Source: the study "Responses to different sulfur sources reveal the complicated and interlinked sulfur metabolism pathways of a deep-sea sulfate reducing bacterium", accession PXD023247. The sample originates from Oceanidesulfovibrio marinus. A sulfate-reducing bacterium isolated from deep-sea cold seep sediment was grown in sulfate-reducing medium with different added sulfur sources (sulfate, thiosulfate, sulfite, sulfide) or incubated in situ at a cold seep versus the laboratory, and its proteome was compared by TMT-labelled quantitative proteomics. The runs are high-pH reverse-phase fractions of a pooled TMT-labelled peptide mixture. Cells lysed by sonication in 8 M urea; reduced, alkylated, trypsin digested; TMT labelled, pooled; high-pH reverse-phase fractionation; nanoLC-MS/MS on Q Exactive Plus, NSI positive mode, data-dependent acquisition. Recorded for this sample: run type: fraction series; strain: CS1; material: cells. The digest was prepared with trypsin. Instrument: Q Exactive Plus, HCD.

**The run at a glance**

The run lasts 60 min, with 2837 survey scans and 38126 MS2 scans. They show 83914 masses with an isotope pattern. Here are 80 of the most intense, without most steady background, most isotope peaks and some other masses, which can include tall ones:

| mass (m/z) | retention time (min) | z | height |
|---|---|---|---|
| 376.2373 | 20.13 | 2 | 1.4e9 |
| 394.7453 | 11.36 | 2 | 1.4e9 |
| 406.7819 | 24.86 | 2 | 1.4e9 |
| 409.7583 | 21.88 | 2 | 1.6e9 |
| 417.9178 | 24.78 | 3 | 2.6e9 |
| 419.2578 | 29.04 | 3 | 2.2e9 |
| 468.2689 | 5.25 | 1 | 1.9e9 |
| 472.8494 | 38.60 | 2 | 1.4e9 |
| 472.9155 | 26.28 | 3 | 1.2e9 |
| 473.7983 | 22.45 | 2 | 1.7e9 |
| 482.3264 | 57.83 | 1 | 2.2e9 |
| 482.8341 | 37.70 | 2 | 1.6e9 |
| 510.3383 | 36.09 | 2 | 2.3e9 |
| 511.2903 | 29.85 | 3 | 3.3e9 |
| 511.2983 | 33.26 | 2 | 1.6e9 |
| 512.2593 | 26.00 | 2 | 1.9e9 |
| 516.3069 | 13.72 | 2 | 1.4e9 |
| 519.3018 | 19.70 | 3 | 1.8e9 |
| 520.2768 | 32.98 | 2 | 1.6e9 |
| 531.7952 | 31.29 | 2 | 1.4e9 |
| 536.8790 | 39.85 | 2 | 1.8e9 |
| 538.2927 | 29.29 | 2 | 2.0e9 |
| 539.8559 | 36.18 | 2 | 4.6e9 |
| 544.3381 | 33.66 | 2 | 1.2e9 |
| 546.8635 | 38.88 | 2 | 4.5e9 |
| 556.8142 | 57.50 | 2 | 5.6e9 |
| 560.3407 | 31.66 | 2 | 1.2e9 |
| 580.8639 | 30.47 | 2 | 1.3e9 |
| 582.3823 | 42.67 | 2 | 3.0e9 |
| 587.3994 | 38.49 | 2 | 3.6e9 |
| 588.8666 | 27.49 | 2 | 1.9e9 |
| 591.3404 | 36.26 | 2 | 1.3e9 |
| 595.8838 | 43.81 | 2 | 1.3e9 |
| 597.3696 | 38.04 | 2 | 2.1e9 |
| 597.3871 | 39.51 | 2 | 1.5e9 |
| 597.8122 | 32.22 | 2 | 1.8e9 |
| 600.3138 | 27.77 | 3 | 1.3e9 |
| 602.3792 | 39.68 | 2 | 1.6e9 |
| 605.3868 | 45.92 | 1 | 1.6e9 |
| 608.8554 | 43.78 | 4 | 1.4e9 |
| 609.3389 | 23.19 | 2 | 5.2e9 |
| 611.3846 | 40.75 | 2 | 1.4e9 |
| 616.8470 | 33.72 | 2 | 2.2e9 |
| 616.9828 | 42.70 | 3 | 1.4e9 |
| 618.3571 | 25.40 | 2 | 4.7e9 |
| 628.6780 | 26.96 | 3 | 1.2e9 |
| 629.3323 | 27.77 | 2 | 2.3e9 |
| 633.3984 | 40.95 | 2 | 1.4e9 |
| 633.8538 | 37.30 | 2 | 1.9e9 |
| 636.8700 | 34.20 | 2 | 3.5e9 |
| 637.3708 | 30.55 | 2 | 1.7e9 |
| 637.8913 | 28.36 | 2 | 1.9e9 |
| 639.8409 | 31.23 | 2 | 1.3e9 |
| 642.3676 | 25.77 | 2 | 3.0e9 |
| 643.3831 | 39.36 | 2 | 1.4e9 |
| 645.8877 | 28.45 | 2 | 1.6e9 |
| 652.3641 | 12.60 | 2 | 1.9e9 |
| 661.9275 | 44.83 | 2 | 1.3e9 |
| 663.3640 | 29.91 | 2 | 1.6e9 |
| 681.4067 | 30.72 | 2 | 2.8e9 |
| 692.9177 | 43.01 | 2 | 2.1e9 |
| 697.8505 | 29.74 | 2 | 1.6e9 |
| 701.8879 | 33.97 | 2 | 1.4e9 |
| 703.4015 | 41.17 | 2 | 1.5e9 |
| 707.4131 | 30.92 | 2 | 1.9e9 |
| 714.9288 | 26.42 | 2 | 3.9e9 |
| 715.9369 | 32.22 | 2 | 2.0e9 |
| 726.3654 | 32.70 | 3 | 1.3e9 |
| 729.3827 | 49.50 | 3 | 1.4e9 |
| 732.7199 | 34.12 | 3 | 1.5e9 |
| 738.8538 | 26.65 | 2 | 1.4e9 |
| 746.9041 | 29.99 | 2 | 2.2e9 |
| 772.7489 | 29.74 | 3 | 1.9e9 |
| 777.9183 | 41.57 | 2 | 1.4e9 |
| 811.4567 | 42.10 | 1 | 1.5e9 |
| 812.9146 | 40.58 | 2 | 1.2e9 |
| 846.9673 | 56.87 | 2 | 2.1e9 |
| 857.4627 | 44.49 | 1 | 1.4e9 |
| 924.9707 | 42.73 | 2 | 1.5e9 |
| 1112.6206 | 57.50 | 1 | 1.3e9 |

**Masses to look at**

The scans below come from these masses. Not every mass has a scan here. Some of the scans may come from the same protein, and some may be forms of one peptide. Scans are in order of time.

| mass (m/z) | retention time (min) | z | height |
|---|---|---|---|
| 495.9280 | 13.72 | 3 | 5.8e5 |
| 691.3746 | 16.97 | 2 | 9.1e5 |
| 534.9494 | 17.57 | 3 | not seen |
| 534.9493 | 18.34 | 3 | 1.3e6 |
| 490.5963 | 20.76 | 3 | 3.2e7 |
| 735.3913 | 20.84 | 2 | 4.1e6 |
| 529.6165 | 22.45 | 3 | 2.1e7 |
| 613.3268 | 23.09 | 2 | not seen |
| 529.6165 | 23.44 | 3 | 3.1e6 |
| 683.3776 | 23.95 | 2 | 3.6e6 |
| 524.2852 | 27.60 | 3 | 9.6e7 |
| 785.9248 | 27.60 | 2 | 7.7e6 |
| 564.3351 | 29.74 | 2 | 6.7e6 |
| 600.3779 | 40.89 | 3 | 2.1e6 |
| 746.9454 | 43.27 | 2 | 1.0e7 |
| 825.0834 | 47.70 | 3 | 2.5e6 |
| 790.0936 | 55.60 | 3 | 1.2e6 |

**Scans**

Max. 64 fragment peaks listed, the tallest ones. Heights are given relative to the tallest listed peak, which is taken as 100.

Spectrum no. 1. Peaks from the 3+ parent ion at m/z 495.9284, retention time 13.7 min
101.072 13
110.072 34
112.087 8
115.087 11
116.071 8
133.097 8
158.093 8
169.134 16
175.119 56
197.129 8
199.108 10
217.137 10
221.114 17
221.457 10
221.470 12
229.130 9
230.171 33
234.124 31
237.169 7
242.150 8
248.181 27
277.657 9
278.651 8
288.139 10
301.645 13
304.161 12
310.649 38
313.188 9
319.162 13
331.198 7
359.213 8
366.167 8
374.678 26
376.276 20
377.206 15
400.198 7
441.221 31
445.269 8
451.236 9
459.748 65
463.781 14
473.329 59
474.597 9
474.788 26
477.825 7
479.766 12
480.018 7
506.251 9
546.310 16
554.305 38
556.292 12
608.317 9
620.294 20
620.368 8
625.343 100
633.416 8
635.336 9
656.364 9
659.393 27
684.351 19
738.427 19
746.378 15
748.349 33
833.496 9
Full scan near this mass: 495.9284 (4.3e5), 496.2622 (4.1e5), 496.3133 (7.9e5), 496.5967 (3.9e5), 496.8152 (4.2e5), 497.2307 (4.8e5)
Peptide call: (tmt)-M(ox)ENQIALHER - 0.99
Ion assignments: 101.072 immonium Q | 110.072 immonium H | 112.087 immonium R-NH3 | 158.093 y1-NH3 | 175.119 y1 | 221.114 y3++ | 230.171 cleaved tag | 277.657 y4++ | 304.161 y2 | 313.188 int QIA | 377.206 b1 | 441.221 y3 | 474.597 parent-CH4SO+++ | 506.251 b2 | 554.305 y4 | 556.292 b3-CH4SO | 608.317 y5-NH3 | 620.294 b3 | 625.343 y5 | 684.351 b4-CH4SO | 738.427 y6 | 748.349 b4

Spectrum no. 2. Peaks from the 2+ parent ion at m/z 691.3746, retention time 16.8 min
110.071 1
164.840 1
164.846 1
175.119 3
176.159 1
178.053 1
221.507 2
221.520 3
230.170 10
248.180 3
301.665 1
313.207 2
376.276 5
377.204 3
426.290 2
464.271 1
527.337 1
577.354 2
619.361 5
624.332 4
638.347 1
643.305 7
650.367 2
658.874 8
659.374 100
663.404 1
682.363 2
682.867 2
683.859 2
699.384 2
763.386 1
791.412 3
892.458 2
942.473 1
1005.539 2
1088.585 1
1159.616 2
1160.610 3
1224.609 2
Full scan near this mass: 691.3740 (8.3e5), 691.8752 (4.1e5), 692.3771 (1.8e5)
Peptide call: (tmt)-M(ox)LTGDNEK(tmt) - 0.85
Ion assignments: 230.170 cleaved tag | 376.276 y1 | 377.204 b1 | 426.290 b2-CH4SO | 527.337 b3-CH4SO | 619.361 y3 | 659.374 parent-CH4SO++ | 682.363 parent-H2O++ | 682.867 parent-NH3++ | 699.384 b5-CH4SO | 763.386 b5 | 791.412 y5 | 892.458 y6 | 942.473 b7-CH4SO | 1005.539 y7

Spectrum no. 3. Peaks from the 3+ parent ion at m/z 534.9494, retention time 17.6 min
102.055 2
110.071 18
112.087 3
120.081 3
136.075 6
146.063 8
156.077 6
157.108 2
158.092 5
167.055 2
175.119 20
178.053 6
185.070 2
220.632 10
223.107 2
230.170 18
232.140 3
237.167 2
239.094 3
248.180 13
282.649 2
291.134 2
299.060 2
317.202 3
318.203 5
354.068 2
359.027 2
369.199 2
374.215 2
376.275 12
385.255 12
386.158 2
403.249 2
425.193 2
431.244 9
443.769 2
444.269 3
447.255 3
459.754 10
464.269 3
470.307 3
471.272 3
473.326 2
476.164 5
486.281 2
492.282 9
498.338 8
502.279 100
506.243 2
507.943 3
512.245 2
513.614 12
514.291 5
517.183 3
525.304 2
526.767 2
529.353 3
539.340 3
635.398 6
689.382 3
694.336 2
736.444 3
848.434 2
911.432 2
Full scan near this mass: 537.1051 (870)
Peptide call: (tmt)-M(ox)M(ox)GGQTTHLPLR - 0.90
Ion assignments: 110.071 immonium H | 112.087 immonium R-NH3 | 157.108 y1-H2O | 158.092 y1-NH3 | 175.119 y1 | 230.170 cleaved tag | 318.203 y5++ | 385.255 y3 | 498.338 y4 | 513.614 parent-CH4SO+++ | 635.398 y5 | 736.444 y6

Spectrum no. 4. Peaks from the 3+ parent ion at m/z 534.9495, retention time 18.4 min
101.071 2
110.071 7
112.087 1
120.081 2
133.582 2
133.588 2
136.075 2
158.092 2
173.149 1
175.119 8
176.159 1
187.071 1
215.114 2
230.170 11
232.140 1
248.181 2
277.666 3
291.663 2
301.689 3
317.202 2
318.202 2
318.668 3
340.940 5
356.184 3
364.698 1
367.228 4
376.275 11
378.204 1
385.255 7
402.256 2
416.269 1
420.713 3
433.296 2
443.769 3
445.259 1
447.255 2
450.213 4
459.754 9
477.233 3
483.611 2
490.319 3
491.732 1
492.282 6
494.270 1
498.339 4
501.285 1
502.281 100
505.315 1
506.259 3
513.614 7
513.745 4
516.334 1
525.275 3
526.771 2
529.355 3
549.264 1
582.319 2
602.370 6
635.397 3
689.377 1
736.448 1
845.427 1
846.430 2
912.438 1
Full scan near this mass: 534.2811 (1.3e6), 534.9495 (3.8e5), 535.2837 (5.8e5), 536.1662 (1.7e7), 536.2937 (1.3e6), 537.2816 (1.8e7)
The same precursor as scan 3. Shared peaks include that scan's y1, y3, y4, y5, y5++ and y6.
Peptide call: (tmt)-M(ox)M(ox)GGQTTHLPLR - 0.90
Ion assignments: 101.071 immonium Q | 110.071 immonium H | 112.087 immonium R-NH3 | 158.092 y1-NH3 | 175.119 y1 | 230.170 cleaved tag | 318.202 y5++ | 385.255 y3 | 498.339 y4 | 513.614 parent-CH4SO+++ | 635.397 y5 | 736.448 y6

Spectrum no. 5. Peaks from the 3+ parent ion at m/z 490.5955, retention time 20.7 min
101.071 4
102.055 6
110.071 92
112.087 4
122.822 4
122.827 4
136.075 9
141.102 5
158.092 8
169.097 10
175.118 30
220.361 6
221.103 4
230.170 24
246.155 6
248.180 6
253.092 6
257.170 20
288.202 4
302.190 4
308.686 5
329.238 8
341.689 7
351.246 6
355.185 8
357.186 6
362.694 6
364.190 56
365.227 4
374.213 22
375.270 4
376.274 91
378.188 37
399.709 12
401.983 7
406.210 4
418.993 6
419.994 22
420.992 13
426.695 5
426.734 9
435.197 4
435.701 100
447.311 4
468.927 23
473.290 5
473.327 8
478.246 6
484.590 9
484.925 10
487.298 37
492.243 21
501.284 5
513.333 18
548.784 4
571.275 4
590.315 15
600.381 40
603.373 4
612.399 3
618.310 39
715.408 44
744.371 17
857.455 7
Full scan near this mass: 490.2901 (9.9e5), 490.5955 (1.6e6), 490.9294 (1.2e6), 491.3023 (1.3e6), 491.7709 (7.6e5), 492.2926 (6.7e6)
Peptide call: (tmt)-VC(cam)EHDLIQAR - 0.99
Ion assignments: 101.071 immonium Q | 102.055 immonium E | 110.071 immonium H | 112.087 immonium R-NH3 | 158.092 y1-NH3 | 175.118 y1 | 230.170 cleaved tag | 246.155 y2 | 253.092 int HD | 329.238 b1 | 357.186 y3-NH3 | 374.213 y3 | 378.188 b4++ | 426.695 b5-H2O++ | 426.734 y7++ | 435.701 b5++ | 484.590 parent-H2O+++ | 484.925 parent-H2O+++ iso1 | 487.298 y4 | 492.243 b6++ | 548.784 b7++ | 571.275 y9++ | 590.315 a3 | 600.381 y5 | 618.310 b3 | 715.408 y6

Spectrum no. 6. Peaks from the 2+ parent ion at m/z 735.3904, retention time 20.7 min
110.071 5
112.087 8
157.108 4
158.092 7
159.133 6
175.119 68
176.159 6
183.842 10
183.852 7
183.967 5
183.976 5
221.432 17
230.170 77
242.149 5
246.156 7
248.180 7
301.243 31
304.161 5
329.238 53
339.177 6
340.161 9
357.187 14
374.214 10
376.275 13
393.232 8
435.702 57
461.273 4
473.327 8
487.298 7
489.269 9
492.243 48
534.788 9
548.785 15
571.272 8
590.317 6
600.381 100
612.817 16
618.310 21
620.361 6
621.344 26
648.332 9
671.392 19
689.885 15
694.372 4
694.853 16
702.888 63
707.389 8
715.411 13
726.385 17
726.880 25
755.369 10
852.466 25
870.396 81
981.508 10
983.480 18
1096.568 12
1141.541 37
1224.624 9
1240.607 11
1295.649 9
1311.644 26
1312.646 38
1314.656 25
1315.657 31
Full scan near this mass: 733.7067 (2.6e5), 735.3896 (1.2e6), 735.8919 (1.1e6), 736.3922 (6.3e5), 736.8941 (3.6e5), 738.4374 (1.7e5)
Same neutral mass as scan 5, at another charge and at about the same time. The peaks in common include scan 5's b7++, y1, y2, y3, y4, y5, y6 and y9++.
Peptide call: (tmt)-VC(cam)EHDLIQAR - 0.99
Ion assignments: 110.071 immonium H | 112.087 immonium R-NH3 | 157.108 y1-H2O | 158.092 y1-NH3 | 175.119 y1 | 230.170 cleaved tag | 242.149 int IQ | 246.156 y2 | 301.243 a1 | 329.238 b1 | 357.187 y3-NH3 | 374.214 y3 | 435.702 b5++ | 461.273 a2 | 487.298 y4 | 489.269 b2 | 492.243 b6++ | 548.785 b7++ | 571.272 y9++ | 590.317 a3 | 600.381 y5 | 612.817 b8++ | 618.310 b3 | 648.332 b9++ | 715.411 y6 | 726.385 parent-H2O++ | 726.880 parent-NH3++ | 755.369 b4 | 852.466 y7 | 870.396 b5 | 981.508 y8 | 983.480 b6 | 1096.568 b7 | 1141.541 y9 | 1224.624 b8 | 1295.649 b9

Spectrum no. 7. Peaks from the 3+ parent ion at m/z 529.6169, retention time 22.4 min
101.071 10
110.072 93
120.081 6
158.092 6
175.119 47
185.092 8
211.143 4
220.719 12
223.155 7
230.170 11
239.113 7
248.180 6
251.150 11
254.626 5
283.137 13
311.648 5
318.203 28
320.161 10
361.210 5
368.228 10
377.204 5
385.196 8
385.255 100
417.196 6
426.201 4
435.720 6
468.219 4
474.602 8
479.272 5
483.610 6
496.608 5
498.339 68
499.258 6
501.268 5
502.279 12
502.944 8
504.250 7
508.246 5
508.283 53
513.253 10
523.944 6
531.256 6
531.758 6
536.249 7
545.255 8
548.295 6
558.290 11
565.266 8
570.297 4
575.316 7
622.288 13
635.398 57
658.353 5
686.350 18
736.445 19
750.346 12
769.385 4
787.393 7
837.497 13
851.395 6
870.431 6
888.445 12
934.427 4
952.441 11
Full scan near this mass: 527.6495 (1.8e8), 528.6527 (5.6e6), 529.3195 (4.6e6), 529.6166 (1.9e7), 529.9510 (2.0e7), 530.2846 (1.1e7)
Relative to scan 3, this peptide measures about 16.00 Da lighter. Shared peaks include scan 3's y1, y3, y4, y5, y5++ and y6.
Peptide call: (tmt)-MM(ox)GGQTTHLPLR - 0.60; else (tmt)-M(ox)MGGQTTHLPLR - 0.40
Ion assignments, assuming the first: 101.071 immonium Q | 110.072 immonium H | 158.092 y1-NH3 | 175.119 y1 | 211.143 int LP | 223.155 int HL-CO | 230.170 cleaved tag | 239.113 int TH | 251.150 int HL | 318.203 y5++ | 361.210 b1 | 368.228 y3-NH3 | 385.255 y3 | 468.219 int QTTH | 498.339 y4 | 501.268 b3-CH4SO | 508.246 b2 | 508.283 parent-CH4SO+++ | 523.944 parent-NH3+++ | 536.249 b8-H2O++ | 545.255 b8++ | 558.290 b4-CH4SO | 565.266 b3 | 622.288 b4 | 635.398 y5 | 686.350 b5-CH4SO | 736.445 y6 | 750.346 b5 | 787.393 b6-CH4SO | 837.497 y7 | 851.395 b6 | 888.445 b7-CH4SO | 934.427 b7-H2O | 952.441 b7

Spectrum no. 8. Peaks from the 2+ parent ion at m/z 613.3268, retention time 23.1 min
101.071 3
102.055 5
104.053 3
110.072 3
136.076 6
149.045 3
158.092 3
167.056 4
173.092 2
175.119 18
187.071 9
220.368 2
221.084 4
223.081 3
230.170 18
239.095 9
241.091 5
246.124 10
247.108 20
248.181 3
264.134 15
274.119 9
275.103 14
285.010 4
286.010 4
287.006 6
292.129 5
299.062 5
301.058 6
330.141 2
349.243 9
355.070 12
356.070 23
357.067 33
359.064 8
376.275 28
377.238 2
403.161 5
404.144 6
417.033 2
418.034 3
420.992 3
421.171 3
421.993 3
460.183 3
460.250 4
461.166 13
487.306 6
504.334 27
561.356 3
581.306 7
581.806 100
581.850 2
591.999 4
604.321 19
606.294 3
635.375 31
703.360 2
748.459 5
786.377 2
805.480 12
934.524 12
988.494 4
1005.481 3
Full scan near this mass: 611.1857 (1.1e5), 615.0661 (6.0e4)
Peptide call: QYEGLMQK(tmt) - 0.99
Ion assignments: 101.071 a1 | 102.055 immonium E | 104.053 immonium M | 136.076 immonium Y | 230.170 cleaved tag | 264.134 a2 | 274.119 b2-H2O | 275.103 b2-NH3 | 292.129 b2 | 376.275 y1 | 403.161 b3-H2O | 404.144 b3-NH3 | 421.171 b3 | 460.183 b4-H2O | 461.166 b4-NH3 | 487.306 y2-NH3 | 504.334 y2 | 604.321 parent-H2O++ | 635.375 y3 | 748.459 y4 | 805.480 y5 | 934.524 y6

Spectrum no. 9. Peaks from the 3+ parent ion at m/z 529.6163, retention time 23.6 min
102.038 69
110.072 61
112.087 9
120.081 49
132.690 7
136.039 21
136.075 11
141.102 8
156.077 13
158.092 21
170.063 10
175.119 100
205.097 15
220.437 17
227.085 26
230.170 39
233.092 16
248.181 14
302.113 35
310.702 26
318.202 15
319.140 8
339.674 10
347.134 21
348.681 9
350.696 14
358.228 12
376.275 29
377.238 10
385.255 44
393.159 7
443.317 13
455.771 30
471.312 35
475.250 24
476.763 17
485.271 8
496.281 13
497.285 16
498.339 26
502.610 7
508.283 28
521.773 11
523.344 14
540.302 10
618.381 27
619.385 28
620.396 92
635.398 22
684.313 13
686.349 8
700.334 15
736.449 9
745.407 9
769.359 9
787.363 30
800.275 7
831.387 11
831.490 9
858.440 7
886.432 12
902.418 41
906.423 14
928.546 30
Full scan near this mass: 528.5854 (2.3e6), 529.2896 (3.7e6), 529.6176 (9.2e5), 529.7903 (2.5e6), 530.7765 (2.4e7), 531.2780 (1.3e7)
Relative to scan 3, this peptide measures about 16.00 Da lighter. Recurring here: scan 3's y1, y3, y4, y5, y5++ and y6.
Peptide call: (tmt)-M(ox)MGGQTTHLPLR - 0.55; else (tmt)-MM(ox)GGQTTHLPLR - 0.45
Ion assignments, assuming the first: 110.072 immonium H | 112.087 immonium R-NH3 | 158.092 y1-NH3 | 175.119 y1 | 230.170 cleaved tag | 318.202 y5++ | 385.255 y3 | 498.339 y4 | 508.283 parent-CH4SO+++ | 540.302 y10++ | 635.398 y5 | 686.349 b5-CH4SO | 736.449 y6

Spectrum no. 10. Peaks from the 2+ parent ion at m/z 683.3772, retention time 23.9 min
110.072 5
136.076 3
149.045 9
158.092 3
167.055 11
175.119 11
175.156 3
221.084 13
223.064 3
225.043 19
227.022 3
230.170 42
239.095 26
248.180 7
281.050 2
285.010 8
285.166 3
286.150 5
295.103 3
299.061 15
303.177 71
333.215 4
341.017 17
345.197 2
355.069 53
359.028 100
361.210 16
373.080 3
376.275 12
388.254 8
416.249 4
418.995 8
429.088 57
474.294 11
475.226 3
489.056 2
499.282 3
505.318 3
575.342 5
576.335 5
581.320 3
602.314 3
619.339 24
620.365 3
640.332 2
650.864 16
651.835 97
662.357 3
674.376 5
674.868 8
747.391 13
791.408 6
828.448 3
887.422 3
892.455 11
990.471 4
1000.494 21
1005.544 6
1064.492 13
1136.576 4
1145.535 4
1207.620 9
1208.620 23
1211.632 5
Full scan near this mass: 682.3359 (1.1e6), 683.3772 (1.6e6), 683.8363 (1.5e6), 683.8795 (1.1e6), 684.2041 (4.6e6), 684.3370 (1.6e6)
Relative to scan 2, this peptide measures about 15.99 Da lighter. Recurring here: scan 2's y1, y5, y6 and y7. Shifted by that mass: scan 2's b1 to 361.210, b5 to 747.391.
Peptide call: (tmt)-MLTGDNEK(tmt) - 0.75
Ion assignments: 230.170 cleaved tag | 333.215 a1 | 361.210 b1 | 376.275 y1 | 474.294 b2 | 505.318 y2 | 575.342 b3 | 674.376 parent-H2O++ | 674.868 parent-NH3++ | 747.391 b5 | 791.408 y5 | 892.455 y6 | 990.471 b7 | 1005.544 y7

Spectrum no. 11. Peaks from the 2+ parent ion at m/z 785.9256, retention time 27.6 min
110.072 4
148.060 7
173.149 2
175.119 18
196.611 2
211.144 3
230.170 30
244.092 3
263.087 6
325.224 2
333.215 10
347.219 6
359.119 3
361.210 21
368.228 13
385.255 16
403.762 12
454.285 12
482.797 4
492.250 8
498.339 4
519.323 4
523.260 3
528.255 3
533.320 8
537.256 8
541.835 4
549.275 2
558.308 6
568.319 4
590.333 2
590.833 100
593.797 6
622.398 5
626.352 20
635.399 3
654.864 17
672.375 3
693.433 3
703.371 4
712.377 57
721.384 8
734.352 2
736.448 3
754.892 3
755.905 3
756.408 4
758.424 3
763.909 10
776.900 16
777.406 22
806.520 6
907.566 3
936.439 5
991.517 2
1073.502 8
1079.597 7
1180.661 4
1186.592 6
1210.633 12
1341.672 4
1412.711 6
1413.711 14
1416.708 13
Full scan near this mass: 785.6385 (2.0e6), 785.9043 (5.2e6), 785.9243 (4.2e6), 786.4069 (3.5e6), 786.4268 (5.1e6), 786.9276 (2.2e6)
Relative to scan 3, the neutral mass is about 31.99 Da lighter. Recurring here: that scan's y1, y3, y4, y5 and y6.
Peptide call: (tmt)-MMGGQTTHLPLR - 0.99
Ion assignments: 110.072 immonium H | 175.119 y1 | 230.170 cleaved tag | 333.215 a1 | 361.210 b1 | 368.228 y3-NH3 | 385.255 y3 | 492.250 b2 | 498.339 y4 | 528.255 b8-H2O++ | 537.256 b8++ | 549.275 b3 | 593.797 b9++ | 635.399 y5 | 734.352 b5 | 736.448 y6 | 777.406 parent-NH3++ | 936.439 b7 | 1073.502 b8 | 1079.597 y10 | 1186.592 b9 | 1210.633 y11

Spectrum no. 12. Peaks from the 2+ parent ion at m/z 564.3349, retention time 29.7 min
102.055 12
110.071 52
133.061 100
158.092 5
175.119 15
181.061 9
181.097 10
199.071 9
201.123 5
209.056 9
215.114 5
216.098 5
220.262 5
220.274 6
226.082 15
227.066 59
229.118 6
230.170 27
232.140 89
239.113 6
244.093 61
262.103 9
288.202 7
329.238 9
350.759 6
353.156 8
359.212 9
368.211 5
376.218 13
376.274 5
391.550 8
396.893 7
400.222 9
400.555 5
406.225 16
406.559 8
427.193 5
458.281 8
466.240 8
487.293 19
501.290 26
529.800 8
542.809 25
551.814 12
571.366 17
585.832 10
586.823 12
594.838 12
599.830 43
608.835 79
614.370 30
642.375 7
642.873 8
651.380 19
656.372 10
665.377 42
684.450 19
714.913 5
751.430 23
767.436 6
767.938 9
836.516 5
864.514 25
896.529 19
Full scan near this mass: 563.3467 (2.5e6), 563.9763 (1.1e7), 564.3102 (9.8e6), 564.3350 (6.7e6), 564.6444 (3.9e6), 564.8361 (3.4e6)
Peptide call: (tmt)-EVLLPDGR - 0.99
Ion assignments: 102.055 immonium E | 158.092 y1-NH3 | 175.119 y1 | 215.114 y2-NH3 | 230.170 cleaved tag | 232.140 y2 | 359.212 b1 | 427.193 y4-NH3 | 458.281 b2 | 571.366 b3 | 684.450 b4 | 896.529 b6

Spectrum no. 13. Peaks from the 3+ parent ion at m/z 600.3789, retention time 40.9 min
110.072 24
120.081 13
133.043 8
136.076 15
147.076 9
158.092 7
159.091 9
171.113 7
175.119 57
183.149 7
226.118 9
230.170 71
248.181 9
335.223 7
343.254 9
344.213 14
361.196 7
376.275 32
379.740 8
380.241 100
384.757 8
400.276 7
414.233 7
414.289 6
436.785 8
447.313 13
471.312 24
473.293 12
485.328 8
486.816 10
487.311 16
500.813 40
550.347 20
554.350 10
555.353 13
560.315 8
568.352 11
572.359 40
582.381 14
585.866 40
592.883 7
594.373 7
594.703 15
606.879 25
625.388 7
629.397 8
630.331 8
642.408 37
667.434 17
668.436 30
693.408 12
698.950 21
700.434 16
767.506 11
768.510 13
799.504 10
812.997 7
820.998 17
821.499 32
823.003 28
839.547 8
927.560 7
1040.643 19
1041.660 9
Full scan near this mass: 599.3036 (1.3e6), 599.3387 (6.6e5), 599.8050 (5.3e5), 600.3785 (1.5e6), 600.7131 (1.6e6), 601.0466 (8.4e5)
Peptide call: (tmt)-K(tmt)GDLQVALLVER - 0.99
Ion assignments: 158.092 y1-NH3 | 175.119 y1 | 230.170 cleaved tag | 380.241 b3++ | 436.785 b4++ | 500.813 b5++ | 550.347 b6++ | 585.866 b7++ | 594.373 parent-H2O+++ | 594.703 parent-NH3+++ | 629.397 y5 | 642.408 b8++ | 698.950 b9++ | 700.434 y6 | 799.504 y7 | 812.997 b11++ | 927.560 y8 | 1040.643 y9

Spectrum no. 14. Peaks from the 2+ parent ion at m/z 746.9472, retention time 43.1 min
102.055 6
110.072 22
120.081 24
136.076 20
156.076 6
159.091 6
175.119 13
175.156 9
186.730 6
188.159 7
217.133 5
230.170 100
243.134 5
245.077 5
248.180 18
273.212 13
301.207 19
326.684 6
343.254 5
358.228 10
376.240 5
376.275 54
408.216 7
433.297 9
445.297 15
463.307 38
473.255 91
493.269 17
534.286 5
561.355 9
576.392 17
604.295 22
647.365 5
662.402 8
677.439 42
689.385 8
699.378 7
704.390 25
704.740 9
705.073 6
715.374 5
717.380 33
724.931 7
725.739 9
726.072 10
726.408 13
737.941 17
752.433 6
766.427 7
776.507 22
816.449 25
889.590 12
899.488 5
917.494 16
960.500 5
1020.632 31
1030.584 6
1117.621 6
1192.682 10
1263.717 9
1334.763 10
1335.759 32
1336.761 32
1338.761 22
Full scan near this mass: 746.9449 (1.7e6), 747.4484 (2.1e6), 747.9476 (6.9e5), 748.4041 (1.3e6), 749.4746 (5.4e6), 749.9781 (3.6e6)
Peptide call: (tmt)-AGDMLVTLSK(tmt) - 0.99
Ion assignments: 230.170 cleaved tag | 273.212 a1 | 301.207 b1 | 358.228 b2 | 376.275 y1 | 445.297 y6++ | 463.307 y2 | 473.255 b3 | 576.392 y3 | 604.295 b4 | 677.439 y4 | 689.385 a5 | 717.380 b5 | 737.941 parent-H2O++ | 776.507 y5 | 816.449 b6 | 889.590 y6 | 899.488 b7-H2O | 917.494 b7 | 1020.632 y7 | 1030.584 b8 | 1117.621 b9 | 1192.682 y9

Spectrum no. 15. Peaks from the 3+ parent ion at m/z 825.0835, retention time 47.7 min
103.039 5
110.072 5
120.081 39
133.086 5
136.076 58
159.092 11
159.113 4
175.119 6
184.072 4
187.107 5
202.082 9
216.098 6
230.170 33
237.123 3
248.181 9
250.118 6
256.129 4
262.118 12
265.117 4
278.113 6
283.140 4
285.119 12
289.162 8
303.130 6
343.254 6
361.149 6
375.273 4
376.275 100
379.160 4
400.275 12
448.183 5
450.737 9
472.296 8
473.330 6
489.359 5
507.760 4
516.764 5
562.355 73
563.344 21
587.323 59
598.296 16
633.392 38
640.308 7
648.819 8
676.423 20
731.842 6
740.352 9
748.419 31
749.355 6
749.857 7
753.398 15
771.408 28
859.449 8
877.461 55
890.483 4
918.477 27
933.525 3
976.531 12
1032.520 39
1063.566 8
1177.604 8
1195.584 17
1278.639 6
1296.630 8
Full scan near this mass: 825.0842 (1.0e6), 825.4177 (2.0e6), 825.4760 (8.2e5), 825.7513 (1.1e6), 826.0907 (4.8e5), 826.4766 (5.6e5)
Peptide call: (tmt)-LEDPSFNYTNSVEDAWK(tmt) - 0.99
Ion assignments: 120.081 immonium F | 136.076 immonium Y | 159.092 immonium W | 159.113 int SV-CO | 184.072 int NS-H2O | 187.107 int SV | 202.082 int NS | 216.098 int TN | 230.170 cleaved tag | 237.123 int YT-CO | 250.118 int NY-CO | 262.118 int FN | 265.117 int YT | 278.113 int NY | 285.119 int TNS-H2O | 303.130 int TNS | 343.254 b1 | 361.149 int NYT-H2O | 376.275 y1 | 379.160 int NYT | 472.296 b2 | 562.355 y2 | 587.323 b3 | 633.392 y3 | 748.419 y4 | 753.398 b5-H2O | 771.408 b5 | 859.449 y5-H2O | 877.461 y5 | 890.483 a6 | 918.477 b6 | 976.531 y6 | 1032.520 b7 | 1063.566 y7 | 1177.604 y8 | 1195.584 b8 | 1296.630 b9

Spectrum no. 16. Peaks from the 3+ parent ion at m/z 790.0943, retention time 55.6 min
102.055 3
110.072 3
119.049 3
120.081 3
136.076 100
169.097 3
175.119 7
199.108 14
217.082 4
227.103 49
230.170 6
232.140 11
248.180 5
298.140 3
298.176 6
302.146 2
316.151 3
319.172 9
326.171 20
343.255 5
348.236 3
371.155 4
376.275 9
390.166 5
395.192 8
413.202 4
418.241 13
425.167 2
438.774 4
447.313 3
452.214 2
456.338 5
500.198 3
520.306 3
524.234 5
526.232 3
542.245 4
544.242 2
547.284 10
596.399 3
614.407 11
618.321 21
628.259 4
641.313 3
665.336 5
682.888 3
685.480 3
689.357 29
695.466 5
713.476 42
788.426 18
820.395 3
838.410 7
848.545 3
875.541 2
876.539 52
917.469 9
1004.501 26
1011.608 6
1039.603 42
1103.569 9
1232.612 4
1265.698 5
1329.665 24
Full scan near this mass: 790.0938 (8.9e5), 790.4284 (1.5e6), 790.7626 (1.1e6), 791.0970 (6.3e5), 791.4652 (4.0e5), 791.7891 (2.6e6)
Peptide call: (tmt)-LIGTVYYPEVSEVAAEVSGR - 0.99
Ion assignments: 102.055 immonium E | 136.076 immonium Y | 175.119 y1 | 199.108 int PE-CO | 217.082 int SE | 227.103 int PE | 230.170 cleaved tag | 232.140 y2 | 298.140 int EVS-H2O | 302.146 y3-NH3 | 316.151 int EVS | 319.172 y3 | 326.171 int PEV | 343.255 b1 | 390.166 int YPE | 413.202 int PEVS | 418.241 y4 | 456.338 b2 | 542.245 int PEVSE | 547.284 y5 | 596.399 b4-H2O | 614.407 b4 | 618.321 y6 | 641.313 int PEVSEV | 665.336 y13++ | 685.480 a5 | 689.357 y7 | 695.466 b5-H2O | 713.476 b5 | 788.426 y8 | 848.545 a6 | 876.539 b6 | 917.469 y9 | 1004.501 y10 | 1011.608 a7 | 1039.603 b7 | 1103.569 y11 | 1232.612 y12 | 1265.698 b9 | 1329.665 y13

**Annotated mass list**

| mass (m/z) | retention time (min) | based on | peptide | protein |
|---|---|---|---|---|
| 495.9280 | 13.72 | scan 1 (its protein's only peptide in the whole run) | (tmt)-M(ox)ENQIALHER | Carboxymuconolactone decarboxylase family protein (A0ABX6NFF6) (rests on one peptide) |
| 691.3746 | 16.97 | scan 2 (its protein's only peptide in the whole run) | (tmt)-M(ox)LTGDNEK(tmt) | Copper-translocating P-type ATPase (A0A6M4XHI9) (rests on one peptide) |
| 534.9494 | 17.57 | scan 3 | (tmt)-M(ox)M(ox)GGQTTHLPLR | secY |
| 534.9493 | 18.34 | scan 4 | (tmt)-M(ox)M(ox)GGQTTHLPLR | secY |
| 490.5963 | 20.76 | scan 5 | (tmt)-VC(cam)EHDLIQAR | STAS domain-containing protein (A0A6P1ZLS5) |
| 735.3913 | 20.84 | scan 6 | (tmt)-VC(cam)EHDLIQAR | STAS domain-containing protein (A0A6P1ZLS5) |
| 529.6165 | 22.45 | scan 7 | (tmt)-MM(ox)GGQTTHLPLR (site uncertain) | secY |
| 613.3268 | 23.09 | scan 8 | QYEGLMQK(tmt) | secY |
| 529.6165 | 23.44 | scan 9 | (tmt)-M(ox)MGGQTTHLPLR (site uncertain) | secY |
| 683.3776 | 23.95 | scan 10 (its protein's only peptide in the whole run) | (tmt)-MLTGDNEK(tmt) (uncertain) | Copper-translocating P-type ATPase (A0A6M4XHI9), if the peptide is right (rests on one peptide) |
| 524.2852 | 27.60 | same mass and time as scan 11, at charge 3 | (tmt)-MMGGQTTHLPLR | secY |
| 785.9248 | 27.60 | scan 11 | (tmt)-MMGGQTTHLPLR | secY |
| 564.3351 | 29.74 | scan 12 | (tmt)-EVLLPDGR | STAS domain-containing protein (A0A6P1ZLS5) |
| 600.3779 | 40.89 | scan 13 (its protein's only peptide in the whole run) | (tmt)-K(tmt)GDLQVALLVER | CheW-like domain-containing protein (A0A6P1ZEH9) (rests on one peptide) |
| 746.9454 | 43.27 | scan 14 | (tmt)-AGDMLVTLSK(tmt) | Efflux RND transporter periplasmic adaptor subunit (A0A6P1ZQ27) |
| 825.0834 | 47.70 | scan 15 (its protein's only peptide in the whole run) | (tmt)-LEDPSFNYTNSVEDAWK(tmt) | Gfo/Idh/MocA family oxidoreductase (A0A6P1ZLS1) (rests on one peptide) |
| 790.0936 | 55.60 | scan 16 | (tmt)-LIGTVYYPEVSEVAAEVSGR | Efflux RND transporter periplasmic adaptor subunit (A0A6P1ZQ27) |

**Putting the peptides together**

- Scans 3, 4, 7, 8, 9 and 11: 2 peptides of Protein translocase subunit SecY (secY, A0A6P1ZH25). These scans cover residues 256-267 and 423-430 of its 436 residues.
- Scans 5, 6 and 12: 2 peptides of STAS domain-containing protein (DQK91_02215, A0A6P1ZLS5). These scans cover residues 140-147 and 152-161 of its 421 residues.
- Scans 14 and 16: 2 peptides of Efflux RND transporter periplasmic adaptor subunit (DQK91_01460, A0A6P1ZQ27). These scans cover residues 66-85 and 99-108 of its 379 residues.